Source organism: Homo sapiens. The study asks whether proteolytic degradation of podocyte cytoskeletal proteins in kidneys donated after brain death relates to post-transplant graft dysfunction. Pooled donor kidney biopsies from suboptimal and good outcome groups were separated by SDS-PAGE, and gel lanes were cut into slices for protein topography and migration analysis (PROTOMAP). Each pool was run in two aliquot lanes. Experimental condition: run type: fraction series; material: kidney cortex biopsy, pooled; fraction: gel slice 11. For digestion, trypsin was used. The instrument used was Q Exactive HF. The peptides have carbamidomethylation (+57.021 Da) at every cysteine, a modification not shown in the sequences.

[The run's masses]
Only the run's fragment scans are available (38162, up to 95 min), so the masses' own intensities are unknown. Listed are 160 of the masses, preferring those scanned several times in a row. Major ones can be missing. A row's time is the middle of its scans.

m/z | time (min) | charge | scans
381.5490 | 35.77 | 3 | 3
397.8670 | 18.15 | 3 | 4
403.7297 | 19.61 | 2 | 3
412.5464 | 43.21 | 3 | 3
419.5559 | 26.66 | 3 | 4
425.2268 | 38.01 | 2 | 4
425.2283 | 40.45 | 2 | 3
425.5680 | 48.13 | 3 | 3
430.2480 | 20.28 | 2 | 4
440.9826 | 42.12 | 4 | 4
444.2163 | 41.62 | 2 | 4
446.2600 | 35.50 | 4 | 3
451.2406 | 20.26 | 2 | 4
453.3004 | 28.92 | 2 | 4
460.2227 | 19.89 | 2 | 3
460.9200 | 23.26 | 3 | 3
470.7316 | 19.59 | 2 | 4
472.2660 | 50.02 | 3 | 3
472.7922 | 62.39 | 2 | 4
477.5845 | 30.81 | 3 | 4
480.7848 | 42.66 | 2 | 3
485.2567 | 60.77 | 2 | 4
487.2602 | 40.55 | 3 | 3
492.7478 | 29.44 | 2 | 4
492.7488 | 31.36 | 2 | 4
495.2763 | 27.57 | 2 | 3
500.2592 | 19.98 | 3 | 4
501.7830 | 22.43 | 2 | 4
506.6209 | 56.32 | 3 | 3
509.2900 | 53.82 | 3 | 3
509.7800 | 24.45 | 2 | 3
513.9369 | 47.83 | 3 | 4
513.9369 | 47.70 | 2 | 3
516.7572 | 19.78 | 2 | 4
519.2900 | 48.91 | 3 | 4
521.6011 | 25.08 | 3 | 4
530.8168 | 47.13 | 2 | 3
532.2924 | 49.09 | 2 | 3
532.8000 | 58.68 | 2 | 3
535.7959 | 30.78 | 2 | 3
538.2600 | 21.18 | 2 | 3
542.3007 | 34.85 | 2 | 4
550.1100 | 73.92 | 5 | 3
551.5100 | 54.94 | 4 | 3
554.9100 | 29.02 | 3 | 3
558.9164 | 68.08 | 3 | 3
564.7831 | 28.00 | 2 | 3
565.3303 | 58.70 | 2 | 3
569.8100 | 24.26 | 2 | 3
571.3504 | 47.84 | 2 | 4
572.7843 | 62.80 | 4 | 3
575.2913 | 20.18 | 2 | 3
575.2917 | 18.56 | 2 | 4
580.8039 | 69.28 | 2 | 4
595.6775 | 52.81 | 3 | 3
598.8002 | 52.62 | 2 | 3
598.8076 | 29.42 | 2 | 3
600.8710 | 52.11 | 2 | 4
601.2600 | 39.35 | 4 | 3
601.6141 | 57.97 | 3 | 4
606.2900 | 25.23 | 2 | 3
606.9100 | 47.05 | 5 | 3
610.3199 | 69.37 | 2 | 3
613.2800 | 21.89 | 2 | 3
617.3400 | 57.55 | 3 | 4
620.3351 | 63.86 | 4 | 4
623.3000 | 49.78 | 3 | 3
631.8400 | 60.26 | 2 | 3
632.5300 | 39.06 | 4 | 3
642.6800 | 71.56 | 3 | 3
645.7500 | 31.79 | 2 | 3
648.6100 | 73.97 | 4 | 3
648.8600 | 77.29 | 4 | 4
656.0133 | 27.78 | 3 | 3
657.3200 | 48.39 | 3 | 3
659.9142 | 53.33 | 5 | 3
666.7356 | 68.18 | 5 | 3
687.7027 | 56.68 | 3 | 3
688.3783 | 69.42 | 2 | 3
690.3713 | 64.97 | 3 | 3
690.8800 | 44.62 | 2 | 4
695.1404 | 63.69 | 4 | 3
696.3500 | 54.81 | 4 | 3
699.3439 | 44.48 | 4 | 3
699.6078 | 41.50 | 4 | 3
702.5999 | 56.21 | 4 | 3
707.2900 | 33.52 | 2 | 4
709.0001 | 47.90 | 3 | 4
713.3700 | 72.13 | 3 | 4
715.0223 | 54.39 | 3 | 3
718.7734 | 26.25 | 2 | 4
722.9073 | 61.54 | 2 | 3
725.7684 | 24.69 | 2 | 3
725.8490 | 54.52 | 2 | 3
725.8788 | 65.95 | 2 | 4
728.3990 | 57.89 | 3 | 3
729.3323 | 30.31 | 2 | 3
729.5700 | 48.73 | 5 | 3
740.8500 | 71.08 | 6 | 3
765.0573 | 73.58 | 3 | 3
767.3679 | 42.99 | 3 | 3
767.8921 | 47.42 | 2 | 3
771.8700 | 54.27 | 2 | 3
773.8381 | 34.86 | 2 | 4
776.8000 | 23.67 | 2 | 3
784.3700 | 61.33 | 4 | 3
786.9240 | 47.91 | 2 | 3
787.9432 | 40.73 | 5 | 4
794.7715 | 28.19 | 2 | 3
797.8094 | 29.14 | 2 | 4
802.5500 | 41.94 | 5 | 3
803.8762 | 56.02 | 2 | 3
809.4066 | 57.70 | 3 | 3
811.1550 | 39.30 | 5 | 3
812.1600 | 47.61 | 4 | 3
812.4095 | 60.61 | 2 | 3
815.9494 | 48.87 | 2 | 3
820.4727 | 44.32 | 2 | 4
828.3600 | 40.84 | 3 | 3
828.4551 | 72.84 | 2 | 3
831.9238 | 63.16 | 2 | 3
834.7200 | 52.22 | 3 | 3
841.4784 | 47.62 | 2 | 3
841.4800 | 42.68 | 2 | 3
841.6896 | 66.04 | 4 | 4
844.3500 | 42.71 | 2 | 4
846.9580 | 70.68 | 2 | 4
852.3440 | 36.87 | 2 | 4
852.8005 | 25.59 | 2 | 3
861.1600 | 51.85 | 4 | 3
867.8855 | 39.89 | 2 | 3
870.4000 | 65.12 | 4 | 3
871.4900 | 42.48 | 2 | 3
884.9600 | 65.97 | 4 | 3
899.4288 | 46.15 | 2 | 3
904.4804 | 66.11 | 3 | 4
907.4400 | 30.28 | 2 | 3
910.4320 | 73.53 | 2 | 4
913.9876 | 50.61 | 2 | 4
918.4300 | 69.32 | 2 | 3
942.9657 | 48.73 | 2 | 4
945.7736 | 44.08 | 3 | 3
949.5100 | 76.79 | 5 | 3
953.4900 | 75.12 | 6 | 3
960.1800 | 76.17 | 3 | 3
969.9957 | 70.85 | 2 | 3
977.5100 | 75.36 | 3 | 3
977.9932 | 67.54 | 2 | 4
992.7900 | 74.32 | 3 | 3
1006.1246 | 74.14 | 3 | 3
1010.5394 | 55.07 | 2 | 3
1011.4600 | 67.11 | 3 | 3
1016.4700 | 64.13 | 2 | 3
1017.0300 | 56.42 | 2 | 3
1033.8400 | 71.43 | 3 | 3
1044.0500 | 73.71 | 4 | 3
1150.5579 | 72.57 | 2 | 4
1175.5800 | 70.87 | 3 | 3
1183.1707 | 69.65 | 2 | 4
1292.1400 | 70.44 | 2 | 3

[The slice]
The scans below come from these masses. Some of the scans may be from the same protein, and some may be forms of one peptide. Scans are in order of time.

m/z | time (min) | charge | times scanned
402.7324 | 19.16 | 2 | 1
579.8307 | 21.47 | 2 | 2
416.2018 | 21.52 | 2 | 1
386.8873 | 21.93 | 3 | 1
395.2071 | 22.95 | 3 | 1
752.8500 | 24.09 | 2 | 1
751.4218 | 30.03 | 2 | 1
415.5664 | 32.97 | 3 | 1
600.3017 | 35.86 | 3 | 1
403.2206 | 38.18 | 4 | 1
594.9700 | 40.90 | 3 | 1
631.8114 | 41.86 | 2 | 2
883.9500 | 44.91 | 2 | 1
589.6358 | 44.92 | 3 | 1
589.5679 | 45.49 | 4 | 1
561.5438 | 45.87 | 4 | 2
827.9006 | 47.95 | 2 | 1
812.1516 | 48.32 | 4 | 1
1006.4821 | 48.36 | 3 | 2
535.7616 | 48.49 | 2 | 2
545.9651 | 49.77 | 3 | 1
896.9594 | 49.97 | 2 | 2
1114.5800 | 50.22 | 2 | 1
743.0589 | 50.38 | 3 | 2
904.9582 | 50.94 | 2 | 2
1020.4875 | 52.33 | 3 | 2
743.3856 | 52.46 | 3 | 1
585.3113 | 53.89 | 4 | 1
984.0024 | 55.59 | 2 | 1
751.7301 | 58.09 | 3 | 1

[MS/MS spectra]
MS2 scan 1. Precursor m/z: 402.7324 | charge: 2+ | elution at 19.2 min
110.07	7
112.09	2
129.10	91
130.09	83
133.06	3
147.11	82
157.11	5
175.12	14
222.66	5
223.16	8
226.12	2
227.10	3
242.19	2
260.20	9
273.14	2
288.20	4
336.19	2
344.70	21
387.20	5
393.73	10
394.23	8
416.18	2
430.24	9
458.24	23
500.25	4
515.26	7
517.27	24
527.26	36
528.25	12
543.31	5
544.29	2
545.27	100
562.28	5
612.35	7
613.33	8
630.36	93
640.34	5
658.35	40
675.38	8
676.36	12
Annotated peaks:
147.11 → y1 +K
260.20 → y2 +L
387.20 → b3 +RET
458.24 → b4 +A
545.27 → b5 +S
273.14 → b5^2+
658.35 → b6 +L
129.10 → y1-H2O
130.09 → y1-NH3
242.19 → y2-H2O
527.26 → b5-H2O
528.25 → b5-NH3
640.34 → b6-H2O
430.24 → a4
517.27 → a5
630.36 → a6
393.73 → precursor-H2O^2+
112.09 → Imm-R-NH3
Putative peptide: RETASLK
Estimated confidence: 0.98
Lower-ranked matches: n/a

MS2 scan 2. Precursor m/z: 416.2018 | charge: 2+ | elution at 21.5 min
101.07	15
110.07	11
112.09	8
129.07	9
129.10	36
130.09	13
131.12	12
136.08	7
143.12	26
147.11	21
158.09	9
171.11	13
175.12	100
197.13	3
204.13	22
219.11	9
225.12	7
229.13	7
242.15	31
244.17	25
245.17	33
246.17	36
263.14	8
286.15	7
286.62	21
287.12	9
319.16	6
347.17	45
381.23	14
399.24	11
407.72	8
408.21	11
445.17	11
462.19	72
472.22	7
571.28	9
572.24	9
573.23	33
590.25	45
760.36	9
Annotated peaks:
175.12 → y1 +R
347.17 → y3 +GD
462.19 → y4 +D
590.25 → y5 +Q
760.36 → y7 +GL
129.07 → b2 +AG
242.15 → b3 +L
158.09 → y1-NH3
445.17 → y4-NH3
572.24 → y5-H2O
573.23 → y5-NH3
286.62 → y5-H2O^2+
287.12 → y5-NH3^2+
101.07 → a2
143.12 → internal GL-CO
171.11 → internal GL
112.09 → Imm-R-NH3
Putative peptide: AGLQDGDR
Estimated confidence: 0.99
Lower-ranked matches: n/a

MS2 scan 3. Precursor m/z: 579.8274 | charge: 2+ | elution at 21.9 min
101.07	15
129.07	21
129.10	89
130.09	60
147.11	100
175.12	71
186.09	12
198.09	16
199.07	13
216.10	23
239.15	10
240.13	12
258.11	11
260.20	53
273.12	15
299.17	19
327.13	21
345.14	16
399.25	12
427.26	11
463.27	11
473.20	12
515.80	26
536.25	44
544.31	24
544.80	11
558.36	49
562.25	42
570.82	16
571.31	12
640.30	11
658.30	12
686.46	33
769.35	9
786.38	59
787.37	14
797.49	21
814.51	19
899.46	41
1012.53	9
Annotated peaks:
147.11 → y1 +K
260.20 → y2 +I
558.36 → y5 +GQI
686.46 → y6 +K
814.51 → y7 +Q
515.80 → y9^2+ +SE
544.31 → y10^2+ +G
129.07 → b2 +AG
216.10 → b3 +S
345.14 → b4 +E
473.20 → b5 +Q
786.38 → b8 +KGQ
899.46 → b9 +I
1012.53 → b10 +I
129.10 → y1-H2O
130.09 → y1-NH3
797.49 → y7-NH3
399.25 → y7-NH3^2+
198.09 → b3-H2O
327.13 → b4-H2O
640.30 → b7-H2O
769.35 → b8-NH3
101.07 → a2
570.82 → precursor-H2O^2+
186.09 → internal GQ
258.11 → internal EQ
Putative peptide: AGSEQKGQIIK
Estimated confidence: 0.99
Lower-ranked matches: n/a

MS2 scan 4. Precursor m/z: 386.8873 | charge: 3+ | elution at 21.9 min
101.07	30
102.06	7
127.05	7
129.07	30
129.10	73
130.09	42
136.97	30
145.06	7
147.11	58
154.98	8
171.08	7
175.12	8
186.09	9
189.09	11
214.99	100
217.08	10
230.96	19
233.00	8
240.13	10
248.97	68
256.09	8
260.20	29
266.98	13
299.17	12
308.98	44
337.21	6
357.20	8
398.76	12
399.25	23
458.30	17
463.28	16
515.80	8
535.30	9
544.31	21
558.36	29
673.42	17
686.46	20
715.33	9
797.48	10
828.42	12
The same neutral mass as scan 3, at another charge and at about the same time. Recurring here: scan 3's b2, y1, y2, y5, y6, y9^2+ and y10^2+.
Annotated peaks:
147.11 → y1 +K
260.20 → y2 +I
558.36 → y5 +GQI
686.46 → y6 +K
515.80 → y9^2+ +SEQ
544.31 → y10^2+ +G
129.07 → b2 +AG
129.10 → y1-H2O
130.09 → y1-NH3
797.48 → y7-NH3
399.25 → y7-NH3^2+
463.28 → y8-H2O^2+
535.30 → y10-H2O^2+
101.07 → a2
299.17 → internal GQI
102.06 → Imm-E
Putative peptide: AGSEQKGQIIK
Estimated confidence: 0.99
Lower-ranked matches: n/a

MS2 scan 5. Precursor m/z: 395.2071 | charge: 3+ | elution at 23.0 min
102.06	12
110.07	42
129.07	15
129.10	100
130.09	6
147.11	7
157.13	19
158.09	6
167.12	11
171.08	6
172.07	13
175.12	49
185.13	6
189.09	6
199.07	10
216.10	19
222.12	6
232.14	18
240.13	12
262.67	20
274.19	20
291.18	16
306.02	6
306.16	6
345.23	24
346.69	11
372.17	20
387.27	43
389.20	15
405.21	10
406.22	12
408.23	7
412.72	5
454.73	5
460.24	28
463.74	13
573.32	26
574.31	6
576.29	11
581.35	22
Annotated peaks:
175.12 → y1 +R
274.19 → y2 +V
387.27 → y3 +L
262.67 → y4^2+ +H
581.35 → y5 +G
291.18 → y5^2+
406.22 → y7^2+ +TE
463.74 → y8^2+ +D
158.09 → y1-NH3
346.69 → y6-H2O^2+
454.73 → y8-H2O^2+
240.13 → b2-H2O
102.06 → a1
389.20 → precursor-H2O^3+
110.07 → Imm-H
Putative peptide: EKDTEGHLVR
Estimated confidence: 0.99
Lower-ranked matches: n/a

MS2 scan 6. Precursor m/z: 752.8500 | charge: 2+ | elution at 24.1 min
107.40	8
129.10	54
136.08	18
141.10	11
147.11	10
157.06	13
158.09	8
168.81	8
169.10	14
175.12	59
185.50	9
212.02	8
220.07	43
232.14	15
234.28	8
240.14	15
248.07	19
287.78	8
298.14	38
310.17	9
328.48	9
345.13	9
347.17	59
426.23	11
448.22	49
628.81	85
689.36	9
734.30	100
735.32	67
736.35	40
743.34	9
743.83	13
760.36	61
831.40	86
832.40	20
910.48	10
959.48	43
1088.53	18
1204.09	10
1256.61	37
Annotated peaks:
175.12 → y1 +R
347.17 → y3 +GD
760.36 → y7
831.40 → y8 +A
959.48 → y9 +K
1088.53 → y10 +E
1256.61 → y12 +PA
628.81 → y12^2+
248.07 → b2 +CS
345.13 → b3 +P
158.09 → y1-NH3
220.07 → a2
743.34 → precursor-H2O^2+
743.83 → precursor-NH3^2+
141.10 → internal PA-CO
169.10 → internal PA
298.14 → internal PAE
426.23 → internal PAEK
Putative peptide: CSPAEKAGLQDGDR isolated at M+1
Estimated confidence: 0.99
Lower-ranked matches: n/a

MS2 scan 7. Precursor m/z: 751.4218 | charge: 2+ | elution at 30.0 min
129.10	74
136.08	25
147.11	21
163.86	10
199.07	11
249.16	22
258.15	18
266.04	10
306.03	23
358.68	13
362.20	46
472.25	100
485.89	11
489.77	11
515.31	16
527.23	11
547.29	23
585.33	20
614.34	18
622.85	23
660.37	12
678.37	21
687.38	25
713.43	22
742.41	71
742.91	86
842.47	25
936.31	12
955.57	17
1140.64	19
Annotated peaks:
147.11 → y1 +K
362.20 → y3 +SQ
547.29 → y5 +GQ
660.37 → y6 +L
622.85 → y11^2+
472.25 → b4
585.33 → b5 +L
713.43 → b6 +K
842.47 → b7 +E
955.57 → b8 +L
1140.64 → b10 +GQ
614.34 → b11^2+ +S
678.37 → b12^2+ +Q
129.10 → y1-H2O
258.15 → y2-NH3
742.41 → precursor-H2O^2+
742.91 → precursor-NH3^2+
Putative peptide: TRVDLKELGQSQK
Estimated confidence: 0.99
Lower-ranked matches: n/a

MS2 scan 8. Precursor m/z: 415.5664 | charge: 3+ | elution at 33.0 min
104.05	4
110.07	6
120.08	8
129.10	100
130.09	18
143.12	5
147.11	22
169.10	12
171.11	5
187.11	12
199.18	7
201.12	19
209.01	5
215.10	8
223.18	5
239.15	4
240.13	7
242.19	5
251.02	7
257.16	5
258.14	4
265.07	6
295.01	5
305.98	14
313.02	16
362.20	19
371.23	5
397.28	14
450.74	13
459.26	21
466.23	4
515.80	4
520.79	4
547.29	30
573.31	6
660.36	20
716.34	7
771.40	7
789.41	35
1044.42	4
Compared with scan 7, this peptide measures about 257.15 Da lighter. The peaks in common include that scan's y1, y3, y5 and y6. Moved by the same mass: scan 7's b4 to 215.10 (b2 here).
Annotated peaks:
147.11 → y1 +K
362.20 → y3 +SQ
547.29 → y5 +GQ
660.36 → y6 +L
789.41 → y7 +E
459.26 → y8^2+ +K
515.80 → y9^2+ +L
573.31 → y10^2+ +D
215.10 → b2 +VD
129.10 → y1-H2O
130.09 → y1-NH3
257.16 → y2-H2O
258.14 → y2-NH3
771.40 → y7-H2O
450.74 → y8-NH3^2+
187.11 → a2
143.12 → internal LG-CO
171.11 → internal LG
242.19 → internal LK
Putative peptide: VDLKELGQSQK
Estimated confidence: 0.99
Lower-ranked matches: n/a

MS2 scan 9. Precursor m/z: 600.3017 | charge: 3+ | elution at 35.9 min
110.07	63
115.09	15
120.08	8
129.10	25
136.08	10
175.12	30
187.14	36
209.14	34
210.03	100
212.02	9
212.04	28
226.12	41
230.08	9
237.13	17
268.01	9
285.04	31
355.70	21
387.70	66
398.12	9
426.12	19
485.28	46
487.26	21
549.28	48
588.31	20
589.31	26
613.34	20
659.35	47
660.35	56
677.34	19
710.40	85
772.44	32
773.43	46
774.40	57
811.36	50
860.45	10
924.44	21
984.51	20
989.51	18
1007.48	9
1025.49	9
Annotated peaks:
175.12 → y1 +R
549.28 → y5
677.34 → y6 +Q
774.40 → y7 +P
387.70 → y7^2+
811.36 → b7
924.44 → b8 +I
1025.49 → b9 +T
485.28 → y5-CH4SO
613.34 → y6-CH4SO
710.40 → y7-CH4SO
355.70 → y7-CH4SO^2+
860.45 → b8-CH4SO
1007.48 → b9-H2O
136.08 → Imm-Y
Putative peptide: KGVYM(ox)TDITPQGVAM(ox)R
Estimated confidence: 0.90
Lower-ranked matches: n/a

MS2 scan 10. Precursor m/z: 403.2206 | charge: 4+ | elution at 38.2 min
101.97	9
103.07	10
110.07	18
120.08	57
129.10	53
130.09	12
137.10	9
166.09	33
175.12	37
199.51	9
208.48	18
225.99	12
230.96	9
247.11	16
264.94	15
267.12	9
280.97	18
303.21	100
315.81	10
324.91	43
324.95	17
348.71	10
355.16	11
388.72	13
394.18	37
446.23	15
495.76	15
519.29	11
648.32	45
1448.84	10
Annotated peaks:
175.12 → y1 +R
303.21 → y2 +K
519.29 → y4 +TD
648.32 → y5 +E
388.72 → y6^2+ +K
446.23 → y7^2+ +D
495.76 → y8^2+ +V
247.11 → b2 +VM(ox)
394.18 → b3 +F
120.08 → Imm-F
Putative peptide: VM(ox)FLLVDKETDKR
Estimated confidence: 0.99
Lower-ranked matches: n/a

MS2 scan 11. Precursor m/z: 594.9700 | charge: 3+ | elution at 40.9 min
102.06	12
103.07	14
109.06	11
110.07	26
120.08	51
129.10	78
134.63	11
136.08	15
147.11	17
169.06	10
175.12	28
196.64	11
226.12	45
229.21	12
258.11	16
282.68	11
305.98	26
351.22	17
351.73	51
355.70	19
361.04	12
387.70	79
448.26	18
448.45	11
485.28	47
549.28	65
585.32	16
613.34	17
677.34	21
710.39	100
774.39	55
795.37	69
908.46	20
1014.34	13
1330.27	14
Against scan 9, this peptide measures about 16.00 Da lighter. The peaks in common include scan 9's y1, y5, y6, y7 and y7^2+. Shifted by that mass: that scan's b7 to 795.37, b8 to 908.46.
Annotated peaks:
175.12 → y1 +R
549.28 → y5
677.34 → y6 +Q
774.39 → y7 +P
387.70 → y7^2+
448.26 → b4
795.37 → b7 +MTD
908.46 → b8 +I
485.28 → y5-CH4SO
613.34 → y6-CH4SO
710.39 → y7-CH4SO
355.70 → y7-CH4SO^2+
136.08 → Imm-Y
Putative peptide: KGVYMTDITPQGVAM(ox)R
Estimated confidence: 0.90
Lower-ranked matches: n/a

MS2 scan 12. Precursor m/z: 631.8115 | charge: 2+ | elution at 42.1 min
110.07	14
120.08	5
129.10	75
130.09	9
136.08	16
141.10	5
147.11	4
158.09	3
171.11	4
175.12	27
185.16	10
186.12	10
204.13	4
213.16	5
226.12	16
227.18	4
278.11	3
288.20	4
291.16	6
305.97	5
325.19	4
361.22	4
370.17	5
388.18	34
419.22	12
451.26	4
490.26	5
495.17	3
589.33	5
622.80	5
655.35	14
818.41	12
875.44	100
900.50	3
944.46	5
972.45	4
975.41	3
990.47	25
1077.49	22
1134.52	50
Annotated peaks:
175.12 → y1 +R
288.20 → y2 +L
451.26 → y3 +Y
655.35 → y5 +GF
818.41 → y6 +Y
875.44 → y7 +G
990.47 → y8 +N(deam)
1077.49 → y9 +S
1134.52 → y10 +G
186.12 → b2 +KG
388.18 → b4 +SN(deam)
975.41 → b9
158.09 → y1-NH3
370.17 → b4-H2O
622.80 → precursor-H2O^2+
278.11 → internal GYG
120.08 → Imm-F
136.08 → Imm-Y
Putative peptide: KGSN(deam)GYGFYLR
Estimated confidence: 0.99
Lower-ranked matches: n/a

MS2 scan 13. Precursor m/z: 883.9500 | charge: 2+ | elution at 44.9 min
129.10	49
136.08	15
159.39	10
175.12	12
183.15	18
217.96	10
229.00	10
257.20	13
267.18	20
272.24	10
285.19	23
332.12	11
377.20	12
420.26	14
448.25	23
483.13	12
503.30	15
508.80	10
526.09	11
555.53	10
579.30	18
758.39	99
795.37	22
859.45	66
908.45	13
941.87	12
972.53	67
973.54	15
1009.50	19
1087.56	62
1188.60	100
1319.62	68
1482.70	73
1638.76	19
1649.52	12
Compared with scan 11, the neutral mass is about 16.00 Da lighter. Recurring here: that scan's b4, b7, b8 and y1. Shifted by that mass: that scan's y7 to 758.39.
Annotated peaks:
175.12 → y1 +R
377.20 → y3 +AM
758.39 → y7
859.45 → y8 +T
972.53 → y9 +I
1087.56 → y10 +D
1188.60 → y11 +T
1319.62 → y12 +M
1482.70 → y13 +Y
285.19 → b3 +KGV
448.25 → b4 +Y
579.30 → b5 +M
795.37 → b7 +TD
908.45 → b8 +I
1009.50 → b9 +T
267.18 → b3-H2O
257.20 → a3
420.26 → a4
136.08 → Imm-Y
Putative peptide: KGVYMTDITPQGVAMR
Estimated confidence: 0.99
Lower-ranked matches: n/a

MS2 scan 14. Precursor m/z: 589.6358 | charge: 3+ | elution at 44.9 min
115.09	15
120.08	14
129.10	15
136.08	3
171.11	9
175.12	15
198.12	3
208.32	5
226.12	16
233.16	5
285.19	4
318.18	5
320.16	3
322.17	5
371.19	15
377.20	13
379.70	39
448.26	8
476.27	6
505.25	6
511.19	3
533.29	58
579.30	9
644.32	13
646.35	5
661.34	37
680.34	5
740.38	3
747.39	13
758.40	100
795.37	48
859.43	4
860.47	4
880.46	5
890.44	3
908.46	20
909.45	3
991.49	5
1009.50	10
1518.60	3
Same neutral mass as scan 13, at another charge and at about the same time. Shared peaks include scan 13's b4, b5, b7, b8, b9, y1, y3 and y7.
Annotated peaks:
175.12 → y1 +R
377.20 → y3 +AM
476.27 → y4 +V
533.29 → y5 +G
661.34 → y6 +Q
758.40 → y7 +P
379.70 → y7^2+
285.19 → b3 +KGV
448.26 → b4 +Y
579.30 → b5 +M
680.34 → b6 +T
795.37 → b7 +D
908.46 → b8 +I
1009.50 → b9 +T
505.25 → b9^2+
644.32 → y6-NH3
371.19 → y7-NH3^2+
890.44 → b8-H2O
991.49 → b9-H2O
880.46 → a8
171.11 → internal VA
198.12 → internal PQ-CO
226.12 → internal PQ
320.16 → internal GVY
511.19 → internal YMTD
136.08 → Imm-Y
Putative peptide: KGVYMTDITPQGVAMR
Estimated confidence: 0.99
Lower-ranked matches: n/a

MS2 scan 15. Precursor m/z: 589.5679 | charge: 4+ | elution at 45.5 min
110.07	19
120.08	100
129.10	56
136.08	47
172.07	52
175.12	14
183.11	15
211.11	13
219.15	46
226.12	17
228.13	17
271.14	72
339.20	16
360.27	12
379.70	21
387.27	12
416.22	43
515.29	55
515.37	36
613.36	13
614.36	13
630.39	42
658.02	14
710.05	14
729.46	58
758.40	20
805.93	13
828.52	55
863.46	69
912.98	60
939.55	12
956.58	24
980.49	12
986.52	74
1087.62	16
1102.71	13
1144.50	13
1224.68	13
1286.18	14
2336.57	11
Annotated peaks:
515.37 → y4
630.39 → y5 +D
729.46 → y6 +V
828.52 → y7 +V
956.58 → y8 +Q
1087.62 → y9 +M
1224.68 → y10 +H
805.93 → y13^2+ +KEE
863.46 → y14^2+ +D
912.98 → y15^2+ +V
986.52 → y16^2+ +F
658.02 → y16^3+
710.05 → y18^3+ +GV
228.13 → b2 +IN
129.10 → y1-H2O
613.36 → y5-NH3
939.55 → y8-NH3
211.11 → b2-NH3
172.07 → internal NG
271.14 → internal NGV
110.07 → Imm-H
120.08 → Imm-F
Putative peptide: INGVFVDKEEHMQVVDLVRK
Estimated confidence: 0.99
Lower-ranked matches: n/a

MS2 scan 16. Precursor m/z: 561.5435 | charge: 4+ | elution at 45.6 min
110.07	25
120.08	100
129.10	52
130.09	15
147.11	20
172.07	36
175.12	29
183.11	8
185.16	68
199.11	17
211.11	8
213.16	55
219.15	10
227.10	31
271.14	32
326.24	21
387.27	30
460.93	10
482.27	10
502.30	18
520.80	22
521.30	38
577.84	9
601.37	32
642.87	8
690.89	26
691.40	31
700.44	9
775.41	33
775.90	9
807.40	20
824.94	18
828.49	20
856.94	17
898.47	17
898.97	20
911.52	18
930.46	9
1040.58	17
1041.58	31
Relative to scan 15, this peptide measures about 112.10 Da lighter. Shifted by that mass, divided by the ion's charge: scan 15's y14^2+ to 807.40 (y13^2+ here), y15^2+ to 856.94 (y14^2+ here), y16^2+ to 930.46 (y15^2+ here).
Annotated peaks:
175.12 → y1 +R
387.27 → y3 +LV
502.30 → y4 +D
601.37 → y5 +V
700.44 → y6 +V
828.49 → y7 +Q
807.40 → y13^2+
856.94 → y14^2+ +V
930.46 → y15^2+ +F
775.41 → y13-CH4SO^2+
824.94 → y14-CH4SO^2+
211.11 → b2-NH3
271.14 → internal NGV
110.07 → Imm-H
120.08 → Imm-F
Putative peptide: INGVFVDKEEHM(ox)QVVDLVR
Estimated confidence: 0.99
Lower-ranked matches: n/a

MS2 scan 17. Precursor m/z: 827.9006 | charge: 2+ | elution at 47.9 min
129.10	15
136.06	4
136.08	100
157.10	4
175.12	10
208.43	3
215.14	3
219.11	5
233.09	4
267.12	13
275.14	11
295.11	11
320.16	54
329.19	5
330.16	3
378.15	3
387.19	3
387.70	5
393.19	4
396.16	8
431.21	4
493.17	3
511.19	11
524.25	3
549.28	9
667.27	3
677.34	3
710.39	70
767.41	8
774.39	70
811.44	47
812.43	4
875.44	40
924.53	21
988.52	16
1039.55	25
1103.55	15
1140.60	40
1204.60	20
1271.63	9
Relative to scan 11, the neutral mass is about 128.10 Da lighter. Shared peaks include scan 11's y1, y5, y6, y7 and y7^2+. Shifted by that mass: scan 11's b4 to 320.16 (b3 here), b7 to 667.27 (b6 here).
Annotated peaks:
175.12 → y1 +R
393.19 → y3 +AM(ox)
549.28 → y5 +GV
677.34 → y6 +Q
774.39 → y7 +P
387.70 → y7^2+
875.44 → y8 +T
988.52 → y9 +I
1103.55 → y10 +D
1204.60 → y11 +T
157.10 → b2 +GV
320.16 → b3 +Y
667.27 → b6 +MTD
329.19 → y3-CH4SO
710.39 → y7-CH4SO
811.44 → y8-CH4SO
924.53 → y9-CH4SO
1039.55 → y10-CH4SO
1140.60 → y11-CH4SO
129.10 → a2
215.14 → internal IT
233.09 → internal MT
267.12 → internal YM-CO
295.11 → internal YM
378.15 → internal YMT-H2O
396.16 → internal YMT
431.21 → internal TDIT
511.19 → internal YMTD
136.08 → Imm-Y
Putative peptide: GVYMTDITPQGVAM(ox)R
Estimated confidence: 0.99
Lower-ranked matches: n/a

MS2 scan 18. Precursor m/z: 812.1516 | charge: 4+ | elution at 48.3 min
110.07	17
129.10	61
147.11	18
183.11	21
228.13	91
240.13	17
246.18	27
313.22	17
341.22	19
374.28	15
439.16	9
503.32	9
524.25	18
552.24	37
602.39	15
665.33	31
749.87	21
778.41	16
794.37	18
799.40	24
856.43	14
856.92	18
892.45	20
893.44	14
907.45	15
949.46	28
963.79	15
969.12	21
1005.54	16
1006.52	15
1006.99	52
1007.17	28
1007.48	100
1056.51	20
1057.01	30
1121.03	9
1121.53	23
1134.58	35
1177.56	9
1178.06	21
Annotated peaks:
147.11 → y1 +K
246.18 → y2 +V
374.28 → y3 +K
503.32 → y4 +E
602.39 → y5 +V
749.87 → y13^2+
799.40 → y14^2+ +V
856.43 → y15^2+ +N
949.46 → y17^2+ +GE
1056.51 → y19^2+ +VN(deam)
1121.03 → y20^2+ +E
1177.56 → y21^2+ +I
969.12 → y26^3+
228.13 → b3 +AGV
341.22 → b4 +L
892.45 → b9
1005.54 → b10 +I
1134.58 → b11 +E
129.10 → y1-H2O
313.22 → a4
439.16 → internal ADDH
110.07 → Imm-H
856.92 → y15^2+ iso1
1057.01 → y19^2+ iso1
1121.53 → y20^2+ iso1
1178.06 → y21^2+ iso1
Putative peptide: AGVLADDHLIEVN(deam)GENVEDASHEEVVEKVK
Estimated confidence: 0.95
Lower-ranked matches: n/a

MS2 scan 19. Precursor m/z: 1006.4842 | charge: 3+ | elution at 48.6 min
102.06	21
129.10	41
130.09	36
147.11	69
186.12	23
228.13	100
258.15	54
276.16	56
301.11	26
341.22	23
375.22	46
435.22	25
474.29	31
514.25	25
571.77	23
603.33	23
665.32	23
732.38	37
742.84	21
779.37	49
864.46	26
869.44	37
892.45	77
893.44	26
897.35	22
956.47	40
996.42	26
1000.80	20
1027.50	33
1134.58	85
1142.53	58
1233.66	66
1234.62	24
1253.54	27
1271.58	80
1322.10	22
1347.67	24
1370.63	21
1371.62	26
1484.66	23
Against scan 18, this peptide measures about 228.15 Da lighter. The peaks in common include that scan's b3, b4, b9, b11 and y1.
Annotated peaks:
147.11 → y1 +K
276.16 → y2 +E
375.22 → y3 +V
474.29 → y4 +V
603.33 → y5 +E
732.38 → y6 +E
869.44 → y7 +H
435.22 → y7^2+
956.47 → y8 +S
1027.50 → y9 +A
514.25 → y9^2+
1142.53 → y10 +D
571.77 → y10^2+
1271.58 → y11 +E
1370.63 → y12 +V
1484.66 → y13 +N
742.84 → y13^2+
228.13 → b3 +AGV
341.22 → b4 +L
779.37 → b8
892.45 → b9 +L
1134.58 → b11 +IE
1233.66 → b12 +V
1347.67 → b13 +N
1322.10 → b25^2+
1371.62 → b26^2+ +V
129.10 → y1-H2O
130.09 → y1-NH3
258.15 → y2-H2O
1253.54 → y11-H2O
864.46 → a9
1000.80 → precursor-NH3^3+
301.11 → internal NGE
102.06 → Imm-E
Putative peptide: AGVLADDHLIEVNGENVEDASHEEVVEK
Estimated confidence: 0.99
Lower-ranked matches: n/a

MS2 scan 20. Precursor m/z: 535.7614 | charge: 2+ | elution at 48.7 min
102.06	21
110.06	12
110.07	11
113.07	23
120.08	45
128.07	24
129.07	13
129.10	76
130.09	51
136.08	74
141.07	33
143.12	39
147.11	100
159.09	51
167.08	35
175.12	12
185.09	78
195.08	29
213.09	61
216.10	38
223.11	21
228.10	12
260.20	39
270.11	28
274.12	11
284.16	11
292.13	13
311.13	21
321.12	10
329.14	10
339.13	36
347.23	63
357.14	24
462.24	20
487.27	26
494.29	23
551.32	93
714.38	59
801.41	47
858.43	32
Annotated peaks:
147.11 → y1 +K
260.20 → y2 +L
347.23 → y3 +S
494.29 → y4 +F
551.32 → y5 +G
714.38 → y6 +Y
801.41 → y7 +S
858.43 → y8 +G
213.09 → b2 +(+26)-EG
270.11 → b3 +G
357.14 → b4 +S
129.10 → y1-H2O
130.09 → y1-NH3
195.08 → b2-H2O
339.13 → b4-H2O
128.07 → a1
185.09 → a2
329.14 → a4
274.12 → internal GFS-H2O
292.13 → internal GFS
102.06 → Imm-E
120.08 → Imm-F
136.08 → Imm-Y
Putative peptide: (+26)-EGGSYGFSLK
Estimated confidence: 0.90
Lower-ranked matches: n/a

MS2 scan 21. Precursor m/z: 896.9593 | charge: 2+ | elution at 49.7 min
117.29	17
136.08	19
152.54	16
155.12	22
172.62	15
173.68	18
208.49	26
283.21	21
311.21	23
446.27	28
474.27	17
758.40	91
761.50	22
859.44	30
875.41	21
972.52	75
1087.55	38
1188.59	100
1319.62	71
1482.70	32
Compared with scan 14, the neutral mass is about 26.02 Da heavier. Shared peaks include that scan's y7. Moved by the same mass: that scan's b3 to 311.21, b4 to 474.27.
Annotated peaks:
758.40 → y7
859.44 → y8 +T
972.52 → y9 +I
1087.55 → y10 +D
1188.59 → y11 +T
1319.62 → y12 +M
1482.70 → y13 +Y
155.12 → b1 +(+26)-K
311.21 → b3 +GV
474.27 → b4 +Y
283.21 → a3
446.27 → a4
136.08 → Imm-Y
Putative peptide: (+26)-KGVYMTDITPQGVAMR
Estimated confidence: 0.85
Lower-ranked matches: n/a

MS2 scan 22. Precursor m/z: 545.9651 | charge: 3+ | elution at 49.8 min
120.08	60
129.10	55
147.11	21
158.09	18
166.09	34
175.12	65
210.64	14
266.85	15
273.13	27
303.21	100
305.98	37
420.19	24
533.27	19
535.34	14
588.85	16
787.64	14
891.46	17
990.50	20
Against scan 10, the neutral mass is about 26.02 Da heavier. Recurring here: scan 10's y1 and y2. Shifted by that mass: that scan's b2 to 273.13, b3 to 420.19.
Annotated peaks:
175.12 → y1 +R
303.21 → y2 +K
891.46 → y7
990.50 → y8 +V
273.13 → b2 +(ac)-VM
420.19 → b3 +F
533.27 → b4 +L
158.09 → y1-NH3
120.08 → Imm-F
Putative peptide: (ac)-VMFLLVDKETDKR
Estimated confidence: 0.85
Lower-ranked matches: n/a

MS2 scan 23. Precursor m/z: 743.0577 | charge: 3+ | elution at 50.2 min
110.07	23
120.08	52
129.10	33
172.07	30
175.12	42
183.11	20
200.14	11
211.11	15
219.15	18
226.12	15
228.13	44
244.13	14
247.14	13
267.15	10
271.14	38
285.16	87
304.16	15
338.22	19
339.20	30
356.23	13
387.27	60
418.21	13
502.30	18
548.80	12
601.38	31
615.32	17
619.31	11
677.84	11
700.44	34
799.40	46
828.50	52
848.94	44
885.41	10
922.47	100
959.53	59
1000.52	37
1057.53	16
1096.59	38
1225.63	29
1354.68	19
Against scan 16, this peptide measures about 15.99 Da lighter. Recurring here: that scan's y1, y3, y4, y5, y6 and y7. Shifted by that mass, divided by the ion's charge: that scan's y13^2+ to 799.40, y14^2+ to 848.94, y15^2+ to 922.47.
Annotated peaks:
175.12 → y1 +R
387.27 → y3 +LV
502.30 → y4 +D
601.38 → y5 +V
700.44 → y6 +V
828.50 → y7 +Q
959.53 → y8 +M
1096.59 → y9 +H
548.80 → y9^2+
1225.63 → y10 +E
1354.68 → y11 +E
677.84 → y11^2+
799.40 → y13^2+ +DK
848.94 → y14^2+ +V
922.47 → y15^2+ +F
1000.52 → y17^2+ +GV
1057.53 → y18^2+ +N
228.13 → b2 +IN
285.16 → b3 +G
211.11 → b2-NH3
267.15 → b3-H2O
200.14 → a2
172.07 → internal NG
219.15 → internal VF-CO
244.13 → internal DK
247.14 → internal VF
271.14 → internal NGV
304.16 → internal GVF
418.21 → internal NGVF
110.07 → Imm-H
120.08 → Imm-F
Putative peptide: INGVFVDKEEHMQVVDLVR
Estimated confidence: 0.99
Lower-ranked matches: n/a

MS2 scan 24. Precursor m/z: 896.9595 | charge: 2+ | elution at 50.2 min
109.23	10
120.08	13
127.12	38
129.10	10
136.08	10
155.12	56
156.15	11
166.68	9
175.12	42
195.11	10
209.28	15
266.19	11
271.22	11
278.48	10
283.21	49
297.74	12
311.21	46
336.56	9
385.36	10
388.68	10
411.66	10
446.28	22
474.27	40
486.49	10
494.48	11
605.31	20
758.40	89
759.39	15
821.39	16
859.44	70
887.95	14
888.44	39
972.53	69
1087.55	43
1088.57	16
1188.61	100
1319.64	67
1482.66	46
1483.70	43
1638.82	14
Same precursor as scan 21 and at about the same time. The peaks in common include scan 21's b3, b4, y7, y8, y9, y10, y11 and y12.
Annotated peaks:
175.12 → y1 +R
758.40 → y7
859.44 → y8 +T
972.53 → y9 +I
1087.55 → y10 +D
1188.61 → y11 +T
1319.64 → y12 +M
1638.82 → y15 +GVY
155.12 → b1 +(+26)-K
311.21 → b3 +GV
474.27 → b4 +Y
605.31 → b5 +M
821.39 → b7 +TD
195.11 → b2-NH3
127.12 → a1
283.21 → a3
446.28 → a4
887.95 → precursor-H2O^2+
888.44 → precursor-NH3^2+
136.08 → Imm-Y
Putative peptide: (+26)-KGVYMTDITPQGVAMR
Estimated confidence: 0.90
Lower-ranked matches: n/a

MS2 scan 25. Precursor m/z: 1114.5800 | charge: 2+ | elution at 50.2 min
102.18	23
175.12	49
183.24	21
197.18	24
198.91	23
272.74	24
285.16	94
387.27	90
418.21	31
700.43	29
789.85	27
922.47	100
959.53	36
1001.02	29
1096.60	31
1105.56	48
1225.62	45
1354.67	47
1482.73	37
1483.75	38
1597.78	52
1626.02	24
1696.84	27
Annotated peaks:
175.12 → y1 +R
387.27 → y3 +LV
700.43 → y6 +VVD
959.53 → y8 +MQ
1096.60 → y9 +H
1225.62 → y10 +E
1354.67 → y11 +E
1597.78 → y13 +DK
1696.84 → y14 +V
922.47 → y15^2+ +F
285.16 → b3 +ING
1105.56 → precursor-NH3^2+
418.21 → internal NGVF
Putative peptide: INGVFVDKEEHMQVVDLVR isolated at M+1
Estimated confidence: 0.95
Lower-ranked matches: n/a

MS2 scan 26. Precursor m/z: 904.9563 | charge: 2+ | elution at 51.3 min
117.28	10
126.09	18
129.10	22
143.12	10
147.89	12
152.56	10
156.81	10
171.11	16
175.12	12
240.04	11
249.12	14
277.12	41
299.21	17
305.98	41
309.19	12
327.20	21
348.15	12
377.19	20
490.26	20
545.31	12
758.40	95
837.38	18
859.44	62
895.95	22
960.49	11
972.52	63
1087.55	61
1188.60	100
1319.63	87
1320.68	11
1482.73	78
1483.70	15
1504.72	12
Relative to scan 14, this peptide measures about 42.01 Da heavier. Shared peaks include scan 14's y1, y3 and y7. Shifted by that mass: that scan's b3 to 327.20, b4 to 490.26, b7 to 837.38.
Annotated peaks:
175.12 → y1 +R
377.19 → y3 +AM
758.40 → y7
859.44 → y8 +T
972.52 → y9 +I
1087.55 → y10 +D
1188.60 → y11 +T
1319.63 → y12 +M
171.11 → b1 +(ac)-K
327.20 → b3 +GV
490.26 → b4 +Y
837.38 → b7 +MTD
309.19 → b3-H2O
143.12 → a1
299.21 → a3
895.95 → precursor-H2O^2+
Putative peptide: (ac)-KGVYMTDITPQGVAMR
Estimated confidence: 0.75
Lower-ranked matches: n/a

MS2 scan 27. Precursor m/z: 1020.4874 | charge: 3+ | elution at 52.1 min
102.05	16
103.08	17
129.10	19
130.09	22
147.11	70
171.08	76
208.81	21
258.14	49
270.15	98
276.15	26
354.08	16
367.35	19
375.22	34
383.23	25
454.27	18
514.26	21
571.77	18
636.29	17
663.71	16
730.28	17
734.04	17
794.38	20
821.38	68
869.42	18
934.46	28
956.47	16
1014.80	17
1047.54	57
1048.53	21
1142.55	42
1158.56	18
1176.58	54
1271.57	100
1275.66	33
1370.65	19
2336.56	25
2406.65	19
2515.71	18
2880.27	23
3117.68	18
Compared with scan 19, the neutral mass is about 42.01 Da heavier. The peaks in common include that scan's y1, y2, y3, y8, y9^2+, y10^2+, y11 and y12. Moved by the same mass: scan 19's b3 to 270.15, b4 to 383.23, b8 to 821.38, b9 to 934.46, b11 to 1176.58.
Annotated peaks:
147.11 → y1 +K
276.15 → y2 +E
375.22 → y3 +V
869.42 → y7
956.47 → y8 +S
514.26 → y9^2+ +A
1142.55 → y10 +D
571.77 → y10^2+
1271.57 → y11 +E
636.29 → y11^2+
1370.65 → y12 +V
171.08 → b2 +(ac)-AG
270.15 → b3 +V
383.23 → b4 +L
454.27 → b5 +A
821.38 → b8 +DDH
934.46 → b9 +L
1047.54 → b10 +I
1176.58 → b11 +E
1275.66 → b12 +V
129.10 → y1-H2O
130.09 → y1-NH3
258.14 → y2-H2O
1158.56 → b11-H2O
1014.80 → precursor-NH3^3+
102.05 → Imm-E
Putative peptide: (ac)-AGVLADDHLIEVNGENVEDASHEEVVEK
Estimated confidence: 0.90
Lower-ranked matches: n/a

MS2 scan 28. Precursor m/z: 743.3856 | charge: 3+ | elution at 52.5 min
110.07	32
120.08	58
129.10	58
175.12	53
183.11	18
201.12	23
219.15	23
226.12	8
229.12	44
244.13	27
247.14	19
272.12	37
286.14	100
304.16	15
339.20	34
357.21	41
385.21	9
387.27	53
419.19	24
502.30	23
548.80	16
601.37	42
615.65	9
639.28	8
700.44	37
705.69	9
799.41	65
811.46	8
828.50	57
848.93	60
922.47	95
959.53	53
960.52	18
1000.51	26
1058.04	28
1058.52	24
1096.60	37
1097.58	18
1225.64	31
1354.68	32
Against scan 23, this peptide measures about 0.98 Da heavier. The peaks in common include that scan's y9, y9^2+, y10, y11, y13^2+, y14^2+, y15^2+ and y17^2+. Moved by the same mass, divided by the ion's charge: that scan's b2 to 229.12, b3 to 286.14, y18^2+ to 1058.04.
Annotated peaks:
175.12 → y1 +R
387.27 → y3 +LV
502.30 → y4 +D
601.37 → y5 +V
700.44 → y6 +V
828.50 → y7 +Q
959.53 → y8 +M
1096.60 → y9 +H
548.80 → y9^2+
1225.64 → y10 +E
1354.68 → y11 +E
799.41 → y13^2+ +DK
848.93 → y14^2+ +V
922.47 → y15^2+ +F
1000.51 → y17^2+ +GV
1058.04 → y18^2+ +N(deam)
705.69 → y18^3+
229.12 → b2 +IN(deam)
286.14 → b3 +G
385.21 → b4 +V
811.46 → y7-NH3
201.12 → a2
357.21 → a4
219.15 → internal VF-CO
244.13 → internal DK
247.14 → internal VF
272.12 → internal N(deam)GV
304.16 → internal GVF
419.19 → internal N(deam)GVF
110.07 → Imm-H
120.08 → Imm-F
Putative peptide: IN(deam)GVFVDKEEHMQVVDLVR
Estimated confidence: 0.98
Lower-ranked matches: n/a

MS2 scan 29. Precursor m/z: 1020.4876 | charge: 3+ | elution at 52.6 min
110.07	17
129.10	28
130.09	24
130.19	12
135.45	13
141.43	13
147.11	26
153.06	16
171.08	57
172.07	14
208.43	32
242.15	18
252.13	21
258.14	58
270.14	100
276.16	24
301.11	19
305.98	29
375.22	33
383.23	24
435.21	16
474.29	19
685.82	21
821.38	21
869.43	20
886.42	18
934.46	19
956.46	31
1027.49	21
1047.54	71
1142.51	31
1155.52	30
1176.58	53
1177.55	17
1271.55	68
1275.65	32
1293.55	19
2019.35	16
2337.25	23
The same precursor as scan 27 and at about the same time. The peaks in common include that scan's b11, b12, y1, y2, y3, y7, y8 and y11.
Annotated peaks:
147.11 → y1 +K
276.16 → y2 +E
375.22 → y3 +V
474.29 → y4 +V
869.43 → y7 +HEE
435.21 → y7^2+
956.46 → y8 +S
1027.49 → y9 +A
1142.51 → y10 +D
1271.55 → y11 +E
685.82 → y12^2+ +V
171.08 → b2 +(ac)-AG
270.14 → b3 +V
383.23 → b4 +L
821.38 → b8
934.46 → b9 +L
1047.54 → b10 +I
1176.58 → b11 +E
1275.65 → b12 +V
129.10 → y1-H2O
130.09 → y1-NH3
258.14 → y2-H2O
153.06 → b2-H2O
252.13 → b3-H2O
886.42 → b17-NH3^2+
1155.52 → b22-H2O^2+
242.15 → a3
301.11 → internal NGE
110.07 → Imm-H
Putative peptide: (ac)-AGVLADDHLIEVNGENVEDASHEEVVEK
Estimated confidence: 0.85
Lower-ranked matches: n/a

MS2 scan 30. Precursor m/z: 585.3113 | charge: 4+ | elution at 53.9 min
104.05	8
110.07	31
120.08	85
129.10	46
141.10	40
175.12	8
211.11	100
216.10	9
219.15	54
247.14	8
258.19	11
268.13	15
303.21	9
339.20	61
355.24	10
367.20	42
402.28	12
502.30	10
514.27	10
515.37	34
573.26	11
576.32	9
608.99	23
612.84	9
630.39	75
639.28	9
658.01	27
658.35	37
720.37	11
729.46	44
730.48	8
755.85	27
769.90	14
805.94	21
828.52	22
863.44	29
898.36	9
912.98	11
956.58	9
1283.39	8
Compared with scan 15, this peptide measures about 17.03 Da lighter. Recurring here: that scan's y5, y6, y7, y8, y13^2+, y14^2+, y15^2+ and y16^3+. Shifted by that mass: scan 15's b2 to 211.11.
Annotated peaks:
303.21 → y2 +RK
402.28 → y3 +V
515.37 → y4 +L
258.19 → y4^2+
630.39 → y5 +D
729.46 → y6 +V
828.52 → y7 +V
956.58 → y8 +Q
612.84 → y10^2+ +HM
805.94 → y13^2+ +KEE
863.44 → y14^2+ +D
912.98 → y15^2+ +V
608.99 → y15^3+
658.01 → y16^3+ +F
211.11 → b2 +IN(-nh3)
268.13 → b3 +G
367.20 → b4 +V
514.27 → b5 +F
755.85 → b13^2+
129.10 → y1-H2O
339.20 → a4
219.15 → internal VF-CO
247.14 → internal VF
104.05 → Imm-M
110.07 → Imm-H
120.08 → Imm-F
658.35 → y16^3+ iso1
Putative peptide: IN(-nh3)GVFVDKEEHMQVVDLVRK
Estimated confidence: 0.75
Lower-ranked matches: n/a

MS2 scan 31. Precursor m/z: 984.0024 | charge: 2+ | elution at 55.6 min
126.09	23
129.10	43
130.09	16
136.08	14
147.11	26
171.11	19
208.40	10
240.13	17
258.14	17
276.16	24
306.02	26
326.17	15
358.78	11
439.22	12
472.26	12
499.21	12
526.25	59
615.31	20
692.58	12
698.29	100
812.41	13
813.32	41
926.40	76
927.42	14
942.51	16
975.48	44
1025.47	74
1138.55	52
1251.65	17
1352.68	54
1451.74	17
Annotated peaks:
147.11 → y1 +K
276.16 → y2 +E
439.22 → y3 +Y
526.25 → y4 +S
698.29 → y6 +GD
813.32 → y7 +D
926.40 → y8 +L
1025.47 → y9 +V
1138.55 → y10 +L
1251.65 → y11 +L
1352.68 → y12 +T
1451.74 → y13 +V
171.11 → b1 +(ac)-K
258.14 → b2 +S
615.31 → b6
942.51 → b9 +TLL
129.10 → y1-H2O
130.09 → y1-NH3
240.13 → b2-H2O
499.21 → b5-NH3
812.41 → b8-NH3
975.48 → precursor-NH3^2+
136.08 → Imm-Y
Putative peptide: (ac)-KSGNSVTLLVLDGDSYEK
Estimated confidence: 0.85
Lower-ranked matches: n/a

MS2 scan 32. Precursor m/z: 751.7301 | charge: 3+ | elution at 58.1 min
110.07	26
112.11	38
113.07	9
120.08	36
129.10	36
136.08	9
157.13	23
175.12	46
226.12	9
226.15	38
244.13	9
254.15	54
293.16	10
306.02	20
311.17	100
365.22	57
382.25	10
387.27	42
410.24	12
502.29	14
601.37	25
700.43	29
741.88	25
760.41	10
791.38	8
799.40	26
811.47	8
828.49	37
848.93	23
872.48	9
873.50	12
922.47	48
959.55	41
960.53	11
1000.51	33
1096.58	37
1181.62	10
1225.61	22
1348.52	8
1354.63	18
Compared with scan 23, this peptide measures about 26.02 Da heavier. Shared peaks include scan 23's y6, y7, y8, y9, y13^2+, y14^2+, y15^2+ and y17^2+. Moved by the same mass: scan 23's b2 to 254.15, b3 to 311.17.
Annotated peaks:
175.12 → y1 +R
387.27 → y3 +LV
502.29 → y4 +D
601.37 → y5 +V
700.43 → y6 +V
828.49 → y7 +Q
959.55 → y8 +M
1096.58 → y9 +H
741.88 → y12^2+ +KEE
799.40 → y13^2+ +D
848.93 → y14^2+ +V
922.47 → y15^2+ +F
1000.51 → y17^2+ +GV
254.15 → b2 +(+26)-IN
311.17 → b3 +G
410.24 → b4 +V
811.47 → y7-NH3
293.16 → b3-H2O
112.11 → a1
226.15 → a2
382.25 → a4
244.13 → internal DK
110.07 → Imm-H
120.08 → Imm-F
Putative peptide: (+26)-INGVFVDKEEHMQVVDLVR
Estimated confidence: 0.85
Lower-ranked matches: n/a

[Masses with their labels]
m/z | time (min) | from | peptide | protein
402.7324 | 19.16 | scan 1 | RETASLK | PDZK1 (or a close relative)
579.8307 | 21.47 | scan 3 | AGSEQKGQIIK | PDZK1
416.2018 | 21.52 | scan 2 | AGLQDGDR | PDZK1
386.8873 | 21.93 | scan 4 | AGSEQKGQIIK | PDZK1
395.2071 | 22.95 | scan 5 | EKDTEGHLVR | PDZK1
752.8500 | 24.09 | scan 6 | CSPAEKAGLQDGDR isolated at M+1 | PDZK1
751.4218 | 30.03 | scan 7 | TRVDLKELGQSQK | PDZK1
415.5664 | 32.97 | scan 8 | VDLKELGQSQK | PDZK1
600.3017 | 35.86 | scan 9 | KGVYM(ox)TDITPQGVAM(ox)R | PDZK1 (or a close relative)
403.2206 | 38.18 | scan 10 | VM(ox)FLLVDKETDKR | PDZK1 (or a close relative)
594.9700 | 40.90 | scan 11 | KGVYMTDITPQGVAM(ox)R | PDZK1 (or a close relative)
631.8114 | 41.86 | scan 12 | KGSN(deam)GYGFYLR | PDZK1 (or a close relative)
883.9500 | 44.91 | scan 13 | KGVYMTDITPQGVAMR | PDZK1 (or a close relative)
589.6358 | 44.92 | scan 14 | KGVYMTDITPQGVAMR | PDZK1 (or a close relative)
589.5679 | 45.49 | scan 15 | INGVFVDKEEHMQVVDLVRK | PDZK1
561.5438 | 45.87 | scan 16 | INGVFVDKEEHM(ox)QVVDLVR | PDZK1
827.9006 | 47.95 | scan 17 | GVYMTDITPQGVAM(ox)R | PDZK1 (or a close relative)
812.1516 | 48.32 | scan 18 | AGVLADDHLIEVN(deam)GENVEDASHEEVVEKVK | PDZK1 (or a close relative)
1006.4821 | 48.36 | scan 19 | AGVLADDHLIEVNGENVEDASHEEVVEK | PDZK1 (or a close relative)
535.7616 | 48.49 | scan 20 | (+26)-EGGSYGFSLK | PDZK1
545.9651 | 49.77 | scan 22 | (ac)-VMFLLVDKETDKR | PDZK1 (or a close relative)
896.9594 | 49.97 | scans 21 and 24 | (+26)-KGVYMTDITPQGVAMR | PDZK1 (or a close relative)
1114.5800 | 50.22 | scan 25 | INGVFVDKEEHMQVVDLVR isolated at M+1 | PDZK1
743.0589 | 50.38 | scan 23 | INGVFVDKEEHMQVVDLVR | PDZK1
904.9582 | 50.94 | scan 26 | (ac)-KGVYMTDITPQGVAMR (uncertain) | PDZK1 (or a close relative), if the peptide is right
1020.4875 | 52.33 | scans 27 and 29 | (ac)-AGVLADDHLIEVNGENVEDASHEEVVEK | PDZK1 (or a close relative)
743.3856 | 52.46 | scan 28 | IN(deam)GVFVDKEEHMQVVDLVR | PDZK1
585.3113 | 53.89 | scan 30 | IN(-nh3)GVFVDKEEHMQVVDLVRK (uncertain) | PDZK1, if the peptide is right
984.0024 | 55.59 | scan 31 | (ac)-KSGNSVTLLVLDGDSYEK | PDZK1
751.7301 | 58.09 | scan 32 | (+26)-INGVFVDKEEHMQVVDLVR | PDZK1

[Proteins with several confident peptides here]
- Scans 1, 2, 3, 4, 5, 6, 7, 8, 9, 10, 11, 12, 13, 14, 15, 16, 17, 18, 19, 20, 21, 22, 23, 24, 25, 27, 28, 29, 31 and 32: 17 peptides of Na(+)/H(+) exchange regulatory cofactor NHE-RF3 (PDZK1, Q5T2W1). These scans cover residues 27-36, 41-54, 58-94, 98-110, 141-150, 156-201, 207-219, 229-235 and 248-269 of its 519 residues. 7 of the peptides could also come from a close relative. Scans 26 and 30 may belong here too.